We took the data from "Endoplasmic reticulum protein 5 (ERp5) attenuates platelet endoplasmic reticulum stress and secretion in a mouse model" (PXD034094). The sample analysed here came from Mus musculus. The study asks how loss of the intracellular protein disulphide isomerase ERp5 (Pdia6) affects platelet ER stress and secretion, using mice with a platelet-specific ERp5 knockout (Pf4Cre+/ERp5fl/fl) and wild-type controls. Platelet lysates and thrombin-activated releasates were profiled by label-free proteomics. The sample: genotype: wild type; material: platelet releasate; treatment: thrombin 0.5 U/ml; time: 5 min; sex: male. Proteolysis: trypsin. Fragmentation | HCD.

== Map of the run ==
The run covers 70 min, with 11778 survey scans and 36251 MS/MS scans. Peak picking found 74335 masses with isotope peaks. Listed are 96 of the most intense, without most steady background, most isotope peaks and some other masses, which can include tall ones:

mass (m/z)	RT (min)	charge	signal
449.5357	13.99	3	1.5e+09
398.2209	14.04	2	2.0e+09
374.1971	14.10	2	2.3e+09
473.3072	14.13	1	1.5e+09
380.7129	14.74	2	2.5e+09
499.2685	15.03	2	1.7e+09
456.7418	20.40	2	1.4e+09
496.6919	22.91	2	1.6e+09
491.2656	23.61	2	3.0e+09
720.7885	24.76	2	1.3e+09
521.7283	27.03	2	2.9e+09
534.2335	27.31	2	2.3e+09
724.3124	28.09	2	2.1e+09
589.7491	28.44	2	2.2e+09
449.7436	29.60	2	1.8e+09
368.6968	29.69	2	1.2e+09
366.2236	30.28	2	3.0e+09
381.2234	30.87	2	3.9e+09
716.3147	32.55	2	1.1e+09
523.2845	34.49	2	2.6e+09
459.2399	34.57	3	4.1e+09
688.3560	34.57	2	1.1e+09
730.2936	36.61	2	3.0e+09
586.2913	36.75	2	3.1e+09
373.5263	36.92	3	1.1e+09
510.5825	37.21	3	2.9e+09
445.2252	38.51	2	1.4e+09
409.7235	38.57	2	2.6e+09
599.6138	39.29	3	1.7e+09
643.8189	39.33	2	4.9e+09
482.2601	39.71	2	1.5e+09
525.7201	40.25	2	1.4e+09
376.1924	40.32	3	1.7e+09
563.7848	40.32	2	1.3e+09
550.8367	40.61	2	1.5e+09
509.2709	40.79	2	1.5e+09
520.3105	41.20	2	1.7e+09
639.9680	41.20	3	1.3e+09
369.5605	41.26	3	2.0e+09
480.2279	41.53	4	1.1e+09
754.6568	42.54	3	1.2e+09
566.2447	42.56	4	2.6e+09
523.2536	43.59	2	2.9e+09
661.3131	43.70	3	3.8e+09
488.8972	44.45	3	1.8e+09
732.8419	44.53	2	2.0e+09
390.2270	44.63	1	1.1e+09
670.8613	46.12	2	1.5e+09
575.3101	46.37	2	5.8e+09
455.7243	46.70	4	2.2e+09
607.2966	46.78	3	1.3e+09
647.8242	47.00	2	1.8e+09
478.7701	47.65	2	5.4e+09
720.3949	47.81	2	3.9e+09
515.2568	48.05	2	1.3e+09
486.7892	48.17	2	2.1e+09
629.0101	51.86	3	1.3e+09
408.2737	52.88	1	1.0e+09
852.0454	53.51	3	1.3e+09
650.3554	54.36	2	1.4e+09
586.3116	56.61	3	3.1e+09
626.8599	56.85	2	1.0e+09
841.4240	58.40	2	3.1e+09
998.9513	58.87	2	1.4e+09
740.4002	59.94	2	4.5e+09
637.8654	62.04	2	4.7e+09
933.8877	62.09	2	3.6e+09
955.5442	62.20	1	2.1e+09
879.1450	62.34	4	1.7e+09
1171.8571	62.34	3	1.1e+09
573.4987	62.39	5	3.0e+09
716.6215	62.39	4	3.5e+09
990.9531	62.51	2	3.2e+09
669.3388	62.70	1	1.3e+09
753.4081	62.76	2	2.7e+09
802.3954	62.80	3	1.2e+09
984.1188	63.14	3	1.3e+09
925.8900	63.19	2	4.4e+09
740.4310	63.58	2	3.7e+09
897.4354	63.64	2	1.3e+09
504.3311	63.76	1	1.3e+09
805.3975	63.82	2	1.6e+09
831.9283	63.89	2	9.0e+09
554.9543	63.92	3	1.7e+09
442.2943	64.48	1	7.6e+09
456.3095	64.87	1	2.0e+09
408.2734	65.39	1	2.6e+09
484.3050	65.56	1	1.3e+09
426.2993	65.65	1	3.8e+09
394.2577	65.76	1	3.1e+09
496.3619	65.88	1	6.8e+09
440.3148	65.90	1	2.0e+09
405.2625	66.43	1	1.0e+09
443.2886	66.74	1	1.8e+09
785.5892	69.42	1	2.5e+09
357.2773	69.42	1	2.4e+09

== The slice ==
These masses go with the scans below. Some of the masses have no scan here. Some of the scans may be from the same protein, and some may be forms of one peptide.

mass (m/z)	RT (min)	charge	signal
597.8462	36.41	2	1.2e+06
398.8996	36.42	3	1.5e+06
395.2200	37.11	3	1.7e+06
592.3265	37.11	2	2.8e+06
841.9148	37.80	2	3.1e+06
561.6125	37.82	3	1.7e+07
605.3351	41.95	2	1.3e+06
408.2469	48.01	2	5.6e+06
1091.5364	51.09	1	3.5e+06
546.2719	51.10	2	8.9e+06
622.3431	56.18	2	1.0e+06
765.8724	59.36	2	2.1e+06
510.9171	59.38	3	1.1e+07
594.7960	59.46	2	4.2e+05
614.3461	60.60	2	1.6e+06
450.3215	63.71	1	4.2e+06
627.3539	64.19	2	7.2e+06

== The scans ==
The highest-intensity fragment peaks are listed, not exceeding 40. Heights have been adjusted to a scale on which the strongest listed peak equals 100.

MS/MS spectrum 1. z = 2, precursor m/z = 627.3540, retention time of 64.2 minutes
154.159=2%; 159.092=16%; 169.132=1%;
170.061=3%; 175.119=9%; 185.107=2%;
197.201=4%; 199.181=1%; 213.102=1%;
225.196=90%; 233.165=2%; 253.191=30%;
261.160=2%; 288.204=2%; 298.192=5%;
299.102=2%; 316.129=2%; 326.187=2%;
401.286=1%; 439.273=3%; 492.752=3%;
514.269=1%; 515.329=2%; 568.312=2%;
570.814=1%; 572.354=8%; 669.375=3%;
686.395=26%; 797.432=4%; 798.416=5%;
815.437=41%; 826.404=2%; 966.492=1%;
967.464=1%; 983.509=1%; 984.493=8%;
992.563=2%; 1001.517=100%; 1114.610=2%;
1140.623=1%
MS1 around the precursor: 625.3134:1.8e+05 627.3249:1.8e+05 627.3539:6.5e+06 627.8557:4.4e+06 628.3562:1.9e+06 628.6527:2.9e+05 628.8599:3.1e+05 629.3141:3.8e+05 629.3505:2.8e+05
Annotation:
m/z 175.119: y1
m/z 288.204: y2
m/z 401.286: y3
m/z 515.329: y4
m/z 572.354: y5
m/z 686.395: y6
m/z 815.437: y7
m/z 1001.517: y8
m/z 1114.610: y9
m/z 253.191: b2
m/z 439.273: b3
m/z 568.312: b4
m/z 966.492: b8
m/z 669.375: y6-NH3
m/z 797.432: y7-H2O
m/z 798.416: y7-NH3
m/z 983.509: y8-H2O
m/z 984.493: y8-NH3
m/z 492.752: y8-NH3²⁺
m/z 225.196: a2
m/z 316.129: internal-WE
m/z 159.092: imm W
Peptide matches:
1. [+26.0157]-LLWENGNLLR 0.55
Source protein: Complement C3 (C3, P01027), if the peptide is right

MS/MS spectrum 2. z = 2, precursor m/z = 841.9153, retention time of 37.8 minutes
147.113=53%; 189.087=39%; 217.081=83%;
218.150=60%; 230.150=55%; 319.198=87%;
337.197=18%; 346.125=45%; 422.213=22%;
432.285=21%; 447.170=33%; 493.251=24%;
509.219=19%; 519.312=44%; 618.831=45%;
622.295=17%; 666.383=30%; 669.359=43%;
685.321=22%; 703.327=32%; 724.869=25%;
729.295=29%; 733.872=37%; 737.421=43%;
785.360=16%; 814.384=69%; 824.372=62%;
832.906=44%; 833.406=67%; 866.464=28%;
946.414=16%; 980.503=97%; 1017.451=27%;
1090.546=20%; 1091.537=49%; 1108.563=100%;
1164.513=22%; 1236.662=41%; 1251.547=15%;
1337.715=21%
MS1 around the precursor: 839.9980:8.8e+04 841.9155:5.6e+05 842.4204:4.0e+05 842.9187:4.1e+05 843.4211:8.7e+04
Annotation:
m/z 147.113: y1
m/z 218.150: y2
m/z 319.198: y3
m/z 432.285: y4
m/z 519.312: y5
m/z 666.383: y6
m/z 737.421: y7
m/z 866.464: y8
m/z 980.503: y9
m/z 1108.563: y10
m/z 1236.662: y11
m/z 618.831: y11²⁺
m/z 1337.715: y12
m/z 669.359: y12²⁺
m/z 733.872: y13²⁺
m/z 217.081: b2
m/z 346.125: b3
m/z 447.170: b4
m/z 703.327: b6
m/z 946.414: b8
m/z 1017.451: b9
m/z 509.219: b9²⁺
m/z 1164.513: b10
m/z 1251.547: b11
m/z 1090.546: y10-H2O
m/z 1091.537: y10-NH3
m/z 724.869: y13-H2O²⁺
m/z 685.321: b6-H2O
m/z 189.087: a2
m/z 832.906: parent-H2O²⁺
m/z 833.406: parent-NH3²⁺
m/z 230.150: internal-TK
Peptide matches:
1. SEETKQNEAFSLTAK 0.99
Source protein: Complement C3 (C3, P01027)

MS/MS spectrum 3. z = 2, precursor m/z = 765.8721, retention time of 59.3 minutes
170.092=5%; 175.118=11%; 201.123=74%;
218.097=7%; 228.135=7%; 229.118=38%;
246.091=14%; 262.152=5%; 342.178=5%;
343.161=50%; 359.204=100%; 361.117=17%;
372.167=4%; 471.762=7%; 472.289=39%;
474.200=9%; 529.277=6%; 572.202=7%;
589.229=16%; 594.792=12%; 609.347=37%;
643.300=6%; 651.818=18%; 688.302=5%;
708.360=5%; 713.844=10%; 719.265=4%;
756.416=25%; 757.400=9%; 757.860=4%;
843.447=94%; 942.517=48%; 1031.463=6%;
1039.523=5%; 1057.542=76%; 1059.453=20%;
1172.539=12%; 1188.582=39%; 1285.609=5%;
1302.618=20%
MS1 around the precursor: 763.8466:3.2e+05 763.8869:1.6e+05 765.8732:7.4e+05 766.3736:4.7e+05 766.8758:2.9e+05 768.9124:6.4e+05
Annotation:
m/z 175.118: y1
m/z 262.152: y2
m/z 359.204: y3
m/z 472.289: y4
m/z 609.347: y5
m/z 756.416: y6
m/z 843.447: y7
m/z 942.517: y8
m/z 471.762: y8²⁺
m/z 1057.542: y9
m/z 529.277: y9²⁺
m/z 1188.582: y10
m/z 594.792: y10²⁺
m/z 1302.618: y11
m/z 651.818: y11²⁺
m/z 708.360: y12²⁺
m/z 229.118: b2
m/z 343.161: b3
m/z 474.200: b4
m/z 589.229: b5
m/z 688.302: b6
m/z 1059.453: b9
m/z 1172.539: b10
m/z 342.178: y3-NH3
m/z 1039.523: y9-H2O
m/z 1285.609: y11-NH3
m/z 643.300: y11-NH3²⁺
m/z 572.202: b5-NH3
m/z 201.123: a2
m/z 1031.463: a9
m/z 218.097: internal-NM-CO
m/z 228.135: internal-LN
m/z 246.091: internal-NM
m/z 361.117: internal-NMD
m/z 372.167: internal-SFH
Peptide matches:
1. DLNMDVSFHLPSR 0.99
Source protein: Complement C3 (C3, P01027)

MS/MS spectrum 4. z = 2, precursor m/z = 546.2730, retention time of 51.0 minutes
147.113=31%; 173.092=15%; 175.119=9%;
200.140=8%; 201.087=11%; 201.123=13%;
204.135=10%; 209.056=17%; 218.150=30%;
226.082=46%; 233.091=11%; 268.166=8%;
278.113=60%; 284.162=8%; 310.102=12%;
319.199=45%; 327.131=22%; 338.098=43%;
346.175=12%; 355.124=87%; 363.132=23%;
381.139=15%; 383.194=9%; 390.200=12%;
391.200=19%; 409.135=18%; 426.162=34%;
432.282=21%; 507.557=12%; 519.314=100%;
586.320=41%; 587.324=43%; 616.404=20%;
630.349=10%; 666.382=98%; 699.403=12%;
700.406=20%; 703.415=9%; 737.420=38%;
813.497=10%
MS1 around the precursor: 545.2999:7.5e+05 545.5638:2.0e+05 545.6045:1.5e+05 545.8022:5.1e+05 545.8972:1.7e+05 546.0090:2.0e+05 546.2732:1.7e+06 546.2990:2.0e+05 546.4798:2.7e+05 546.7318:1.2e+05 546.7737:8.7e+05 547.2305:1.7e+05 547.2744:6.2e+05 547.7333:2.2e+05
Relative to scan 2, this peptide measures about 591.28 Da lighter. Recurring here: scan 2's y1, y2, y3, y4, y5, y6 and y7. Shifted by that mass: scan 2's b8 to 355.124 (b3 here), b9 to 426.162 (b4 here).
Annotation:
m/z 147.113: y1
m/z 218.150: y2
m/z 319.199: y3
m/z 432.282: y4
m/z 519.314: y5
m/z 666.382: y6
m/z 737.420: y7
m/z 226.082: b2
m/z 355.124: b3
m/z 426.162: b4
m/z 200.140: y2-H2O
m/z 201.123: y2-NH3
m/z 209.056: b2-NH3
m/z 338.098: b3-NH3
m/z 409.135: b4-NH3
m/z 327.131: a3
m/z 173.092: internal-TA
m/z 201.087: internal-EA
Peptide matches:
1. [-17.0265]-QNEAFSLTAK 0.99
Source protein: Complement C3 (C3, P01027)
Looks chimeric with: YNILPVADGK (2+), giving y2 204.135, b2 278.113, y4 390.200, b3 391.200, y6 586.320, y7 699.403, b6 700.406

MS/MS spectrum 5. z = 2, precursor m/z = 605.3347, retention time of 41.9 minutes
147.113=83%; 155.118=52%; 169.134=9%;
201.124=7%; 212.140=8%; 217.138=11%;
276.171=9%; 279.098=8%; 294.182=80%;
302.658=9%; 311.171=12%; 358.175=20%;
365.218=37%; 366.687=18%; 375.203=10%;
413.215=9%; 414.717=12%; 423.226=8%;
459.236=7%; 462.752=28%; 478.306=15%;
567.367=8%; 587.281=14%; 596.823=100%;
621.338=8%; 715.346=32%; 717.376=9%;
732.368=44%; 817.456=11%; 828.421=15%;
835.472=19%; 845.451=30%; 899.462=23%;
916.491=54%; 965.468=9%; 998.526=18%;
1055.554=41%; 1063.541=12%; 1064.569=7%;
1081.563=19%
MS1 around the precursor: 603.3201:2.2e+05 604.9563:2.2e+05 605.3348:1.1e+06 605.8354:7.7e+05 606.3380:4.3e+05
Annotation:
m/z 147.113: y1
m/z 294.182: y2
m/z 365.218: y3
m/z 478.306: y4
m/z 835.472: y7
m/z 998.526: y8
m/z 1055.554: y9
m/z 155.118: b1
m/z 212.140: b2
m/z 375.203: b3
m/z 302.658: b5²⁺
m/z 732.368: b6
m/z 366.687: b6²⁺
m/z 845.451: b7
m/z 423.226: b7²⁺
m/z 916.491: b8
m/z 276.171: y2-H2O
m/z 817.456: y7-H2O
m/z 358.175: b3-NH3
m/z 587.281: b5-NH3
m/z 715.346: b6-NH3
m/z 828.421: b7-NH3
m/z 414.717: b7-NH3²⁺
m/z 899.462: b8-NH3
m/z 596.823: parent-NH3²⁺
Peptide matches:
1. [+26.0157]-KGYTQQLAFK 0.90
Source protein: Complement C3 (C3, P01027)

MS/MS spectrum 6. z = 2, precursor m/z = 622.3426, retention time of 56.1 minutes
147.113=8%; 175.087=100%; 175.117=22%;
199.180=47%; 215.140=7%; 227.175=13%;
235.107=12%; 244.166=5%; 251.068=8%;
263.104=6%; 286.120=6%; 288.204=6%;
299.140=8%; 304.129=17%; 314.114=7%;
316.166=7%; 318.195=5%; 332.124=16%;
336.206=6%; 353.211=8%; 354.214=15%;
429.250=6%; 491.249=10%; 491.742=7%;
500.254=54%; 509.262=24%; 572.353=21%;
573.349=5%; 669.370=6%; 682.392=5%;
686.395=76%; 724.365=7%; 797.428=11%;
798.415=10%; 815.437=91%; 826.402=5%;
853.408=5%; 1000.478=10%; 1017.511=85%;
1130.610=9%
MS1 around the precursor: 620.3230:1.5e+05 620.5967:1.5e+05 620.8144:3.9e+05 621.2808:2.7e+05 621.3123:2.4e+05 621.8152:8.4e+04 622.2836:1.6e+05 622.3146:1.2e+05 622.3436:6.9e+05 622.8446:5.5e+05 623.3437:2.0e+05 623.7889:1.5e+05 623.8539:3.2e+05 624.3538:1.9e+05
Annotation:
m/z 175.117: y1
m/z 288.204: y2
m/z 572.353: y5
m/z 686.395: y6
m/z 815.437: y7
m/z 1017.511: y8
m/z 509.262: y8²⁺
m/z 227.175: b2
m/z 429.250: b3
m/z 669.370: y6-NH3
m/z 797.428: y7-H2O
m/z 798.415: y7-NH3
m/z 1000.478: y8-NH3
m/z 500.254: y8-H2O²⁺
m/z 199.180: a2
m/z 304.129: internal-W[+15.9949]E-CO
m/z 314.114: internal-W[+15.9949]E-H2O
m/z 316.166: internal-LW[+15.9949]
m/z 332.124: internal-W[+15.9949]E
Peptide matches:
1. LLW[+15.9949]ENGNLLR 0.90
Source protein: Complement C3 (C3, P01027)

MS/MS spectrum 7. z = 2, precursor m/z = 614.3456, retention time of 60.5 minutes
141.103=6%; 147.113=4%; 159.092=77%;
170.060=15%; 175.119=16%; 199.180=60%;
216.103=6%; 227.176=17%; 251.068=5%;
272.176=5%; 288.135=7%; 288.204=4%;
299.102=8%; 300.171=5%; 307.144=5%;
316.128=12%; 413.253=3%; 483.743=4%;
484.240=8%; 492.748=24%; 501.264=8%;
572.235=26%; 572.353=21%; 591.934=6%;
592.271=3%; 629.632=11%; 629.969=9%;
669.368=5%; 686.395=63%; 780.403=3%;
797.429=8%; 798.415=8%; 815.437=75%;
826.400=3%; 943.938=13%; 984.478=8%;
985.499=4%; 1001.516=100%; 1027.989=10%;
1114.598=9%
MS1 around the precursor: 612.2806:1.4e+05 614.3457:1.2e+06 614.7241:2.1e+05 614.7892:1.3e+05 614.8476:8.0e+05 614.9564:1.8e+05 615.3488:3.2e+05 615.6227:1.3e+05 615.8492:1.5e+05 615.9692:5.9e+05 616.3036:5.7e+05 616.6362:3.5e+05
Relative to scan 6, the neutral mass is about 15.99 Da lighter. Recurring here: scan 6's b2, y1, y2, y5, y6 and y7. Shifted by that mass, divided by the ion's charge: that scan's b3 to 413.253, y8 to 1001.516, y8²⁺ to 501.264.
Annotation:
m/z 175.119: y1
m/z 288.204: y2
m/z 572.353: y5
m/z 686.395: y6
m/z 815.437: y7
m/z 1001.516: y8
m/z 501.264: y8²⁺
m/z 1114.598: y9
m/z 227.176: b2
m/z 413.253: b3
m/z 669.368: y6-NH3
m/z 797.429: y7-H2O
m/z 798.415: y7-NH3
m/z 492.748: y8-NH3²⁺
m/z 199.180: a2
m/z 272.176: internal-LW-CO
m/z 288.135: internal-WE-CO
m/z 300.171: internal-LW
m/z 316.128: internal-WE
m/z 159.092: imm W
Peptide matches:
1. LLWENGNLLR 0.99
Source protein: Complement C3 (C3, P01027)

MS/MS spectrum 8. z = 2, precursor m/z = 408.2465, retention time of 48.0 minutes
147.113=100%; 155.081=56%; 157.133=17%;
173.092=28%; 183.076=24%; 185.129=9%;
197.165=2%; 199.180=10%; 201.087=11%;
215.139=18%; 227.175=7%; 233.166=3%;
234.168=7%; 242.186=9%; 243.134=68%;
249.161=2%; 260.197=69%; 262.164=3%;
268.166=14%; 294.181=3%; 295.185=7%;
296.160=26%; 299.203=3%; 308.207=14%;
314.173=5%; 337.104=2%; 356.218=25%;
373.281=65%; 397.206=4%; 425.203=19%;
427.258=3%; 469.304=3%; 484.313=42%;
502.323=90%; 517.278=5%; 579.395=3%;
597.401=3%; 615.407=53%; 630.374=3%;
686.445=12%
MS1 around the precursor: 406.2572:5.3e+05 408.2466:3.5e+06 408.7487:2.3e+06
Annotation:
m/z 147.113: y1
m/z 260.197: y2
m/z 373.281: y3
m/z 502.323: y4
m/z 615.407: y5
m/z 308.207: y5²⁺
m/z 686.445: y6
m/z 201.087: b2
m/z 314.173: b3
m/z 242.186: y2-H2O
m/z 484.313: y4-H2O
m/z 597.401: y5-H2O
m/z 299.203: y5-H2O²⁺
m/z 183.076: b2-H2O
m/z 296.160: b3-H2O
m/z 425.203: b4-H2O
m/z 173.092: a2
m/z 157.133: internal-AL-CO
m/z 185.129: internal-AL
m/z 199.180: internal-LI-CO
m/z 215.139: internal-LE-CO
m/z 227.175: internal-LI
m/z 243.134: internal-LE
m/z 356.218: internal-LEL
m/z 427.258: internal-ALEL
m/z 469.304: internal-LELI
Peptide matches:
1. EALELIK 0.95
Source protein: Complement C3 (C3, P01027) (or a close relative)

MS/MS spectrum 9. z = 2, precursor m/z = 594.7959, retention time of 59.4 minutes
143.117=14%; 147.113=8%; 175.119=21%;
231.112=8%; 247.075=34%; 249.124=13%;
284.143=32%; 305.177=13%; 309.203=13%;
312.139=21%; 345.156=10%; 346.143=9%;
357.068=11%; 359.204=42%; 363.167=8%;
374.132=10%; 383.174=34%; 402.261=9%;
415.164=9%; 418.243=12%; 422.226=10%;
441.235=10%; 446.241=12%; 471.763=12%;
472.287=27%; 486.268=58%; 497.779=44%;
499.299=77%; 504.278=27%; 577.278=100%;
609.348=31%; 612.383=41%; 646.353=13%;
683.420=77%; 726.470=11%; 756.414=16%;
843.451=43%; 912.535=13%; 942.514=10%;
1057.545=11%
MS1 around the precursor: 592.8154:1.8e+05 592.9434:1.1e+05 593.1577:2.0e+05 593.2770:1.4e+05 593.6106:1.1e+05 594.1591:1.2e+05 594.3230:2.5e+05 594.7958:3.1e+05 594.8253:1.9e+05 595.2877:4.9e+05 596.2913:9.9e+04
Against scan 3, the neutral mass is about 342.15 Da lighter. Recurring here: scan 3's y3, y4, y5, y6, y7, y8, y8²⁺ and y9. Shifted by that mass: scan 3's b5 to 247.075 (b2 here), b6 to 346.143 (b3 here).
Annotation:
m/z 175.119: y1
m/z 359.204: y3
m/z 472.287: y4
m/z 609.348: y5
m/z 305.177: y5²⁺
m/z 756.414: y6
m/z 843.451: y7
m/z 422.226: y7²⁺
m/z 942.514: y8
m/z 471.763: y8²⁺
m/z 1057.545: y9
m/z 247.075: b2
m/z 346.143: b3
m/z 415.164: b4-H2O
Peptide matches:
1. MDVSFHLPSR 0.99
Source protein: Complement C3 (C3, P01027)

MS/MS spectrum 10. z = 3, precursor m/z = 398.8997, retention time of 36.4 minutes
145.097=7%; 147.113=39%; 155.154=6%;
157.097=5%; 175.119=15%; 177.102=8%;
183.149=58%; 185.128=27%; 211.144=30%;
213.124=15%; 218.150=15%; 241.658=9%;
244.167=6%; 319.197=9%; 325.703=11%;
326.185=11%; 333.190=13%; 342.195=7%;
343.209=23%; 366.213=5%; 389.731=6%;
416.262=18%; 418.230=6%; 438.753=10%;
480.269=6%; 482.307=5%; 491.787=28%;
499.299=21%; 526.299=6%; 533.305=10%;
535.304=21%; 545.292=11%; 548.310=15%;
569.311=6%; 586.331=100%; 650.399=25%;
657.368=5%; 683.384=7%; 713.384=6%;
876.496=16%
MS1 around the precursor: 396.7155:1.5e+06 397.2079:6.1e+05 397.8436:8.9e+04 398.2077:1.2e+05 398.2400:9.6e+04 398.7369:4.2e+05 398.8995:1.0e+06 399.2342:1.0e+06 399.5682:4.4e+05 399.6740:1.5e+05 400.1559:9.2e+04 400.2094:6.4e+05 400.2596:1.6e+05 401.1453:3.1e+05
Annotation:
m/z 147.113: y1
m/z 218.150: y2
m/z 319.197: y3
m/z 545.292: y5
m/z 713.384: y7
m/z 491.787: y9²⁺
m/z 535.304: y10²⁺
m/z 213.124: b2
m/z 482.307: b4
m/z 241.658: b4²⁺
m/z 650.399: b6
m/z 325.703: b6²⁺
m/z 876.496: b8
m/z 438.753: b8²⁺
m/z 526.299: y10-H2O²⁺
m/z 480.269: b9-H2O²⁺
m/z 185.128: a2
Peptide matches:
1. [+26.0157]-VSIRPAPETAK 0.80
Source protein: Complement C3 (C3, P01027), if the peptide is right

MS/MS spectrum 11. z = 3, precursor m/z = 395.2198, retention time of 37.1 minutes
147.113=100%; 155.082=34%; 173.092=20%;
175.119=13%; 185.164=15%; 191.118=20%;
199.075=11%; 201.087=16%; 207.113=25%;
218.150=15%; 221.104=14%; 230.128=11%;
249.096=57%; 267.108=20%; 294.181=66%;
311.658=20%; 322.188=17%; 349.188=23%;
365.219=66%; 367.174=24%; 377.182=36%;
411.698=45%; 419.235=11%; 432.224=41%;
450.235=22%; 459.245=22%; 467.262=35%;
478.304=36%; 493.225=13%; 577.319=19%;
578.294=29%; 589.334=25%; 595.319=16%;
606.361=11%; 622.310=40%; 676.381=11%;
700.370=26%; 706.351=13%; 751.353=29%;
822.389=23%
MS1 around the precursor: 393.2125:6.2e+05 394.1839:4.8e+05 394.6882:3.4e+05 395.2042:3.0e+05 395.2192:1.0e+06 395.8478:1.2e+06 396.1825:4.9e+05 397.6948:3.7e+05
Against scan 5, the neutral mass is about 26.02 Da lighter. The peaks in common include that scan's y1, y2, y3 and y4. Shifted by that mass: scan 5's b3 to 349.188, b6 to 706.351.
Annotation:
m/z 147.113: y1
m/z 294.181: y2
m/z 365.219: y3
m/z 478.304: y4
m/z 606.361: y5
m/z 349.188: b3
m/z 450.235: b4
m/z 578.294: b5
m/z 706.351: b6
m/z 589.334: y5-NH3
m/z 432.224: b4-H2O
Peptide matches:
1. KGYTQQLAFK 0.99
Source protein: Complement C3 (C3, P01027)
Looks chimeric with: EAYAEYHFR (3+), giving y1 175.119, b2 201.087, y2 322.188, y3 459.245, y4 622.310, y5 751.353, y6 822.389

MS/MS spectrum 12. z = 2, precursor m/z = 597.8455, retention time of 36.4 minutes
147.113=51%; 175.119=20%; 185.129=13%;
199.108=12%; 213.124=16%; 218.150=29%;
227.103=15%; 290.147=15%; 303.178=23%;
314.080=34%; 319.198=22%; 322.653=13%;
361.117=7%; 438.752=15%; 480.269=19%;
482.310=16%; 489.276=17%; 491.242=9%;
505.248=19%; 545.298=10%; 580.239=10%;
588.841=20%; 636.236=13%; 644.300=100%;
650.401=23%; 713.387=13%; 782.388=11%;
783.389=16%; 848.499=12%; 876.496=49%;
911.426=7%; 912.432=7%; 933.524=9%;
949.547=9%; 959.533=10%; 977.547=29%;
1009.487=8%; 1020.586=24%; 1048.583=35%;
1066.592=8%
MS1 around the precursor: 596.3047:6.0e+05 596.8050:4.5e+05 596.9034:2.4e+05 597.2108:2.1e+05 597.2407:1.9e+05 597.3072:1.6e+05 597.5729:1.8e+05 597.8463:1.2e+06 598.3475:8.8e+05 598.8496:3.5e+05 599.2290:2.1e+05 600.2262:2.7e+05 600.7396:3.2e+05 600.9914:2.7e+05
Annotation:
m/z 147.113: y1
m/z 218.150: y2
m/z 319.198: y3
m/z 545.298: y5
m/z 713.387: y7
m/z 213.124: b2
m/z 482.310: b4
m/z 650.401: b6
m/z 876.496: b8
m/z 438.752: b8²⁺
m/z 977.547: b9
m/z 489.276: b9²⁺
m/z 1048.583: b10
m/z 959.533: b9-H2O
m/z 480.269: b9-H2O²⁺
m/z 185.129: a2
m/z 848.499: a8
m/z 949.547: a9
m/z 1020.586: a10
m/z 588.841: parent-H2O²⁺
m/z 199.108: internal-PE-CO
m/z 227.103: internal-PE
Peptide matches:
1. [+26.0157]-VSIRPAPETAK 0.85
Source protein: Complement C3 (C3, P01027)

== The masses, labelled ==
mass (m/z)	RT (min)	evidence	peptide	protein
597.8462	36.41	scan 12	[+26.0157]-VSIRPAPETAK	C3
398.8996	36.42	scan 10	[+26.0157]-VSIRPAPETAK (uncertain)	C3, if the peptide is right
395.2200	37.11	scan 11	KGYTQQLAFK	C3
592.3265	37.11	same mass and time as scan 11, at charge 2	KGYTQQLAFK	C3
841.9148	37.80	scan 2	SEETKQNEAFSLTAK	C3
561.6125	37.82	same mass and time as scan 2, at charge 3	SEETKQNEAFSLTAK	C3
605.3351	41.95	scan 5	[+26.0157]-KGYTQQLAFK	C3
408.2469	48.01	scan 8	EALELIK	C3 (or a close relative)
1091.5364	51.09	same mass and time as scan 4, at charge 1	[-17.0265]-QNEAFSLTAK	C3
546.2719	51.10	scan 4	[-17.0265]-QNEAFSLTAK	C3
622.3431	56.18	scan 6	LLW[+15.9949]ENGNLLR	C3
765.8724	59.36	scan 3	DLNMDVSFHLPSR	C3
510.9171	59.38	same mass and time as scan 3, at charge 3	DLNMDVSFHLPSR	C3
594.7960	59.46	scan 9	MDVSFHLPSR	C3
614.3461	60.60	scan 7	LLWENGNLLR	C3
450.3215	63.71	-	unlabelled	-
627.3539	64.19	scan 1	[+26.0157]-LLWENGNLLR (uncertain)	C3, if the peptide is right

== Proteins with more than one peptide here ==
- Scans 2, 3, 4, 5, 6, 7, 8, 9, 11 and 12: 8 peptides of Complement C3 (C3, P01027). These scans cover residues 1044-1060, 1291-1303, 1311-1335 and 1365-1375 of its 1663 residues. 1 of the peptides could also come from a close relative. Scans 1 and 10 may belong here too.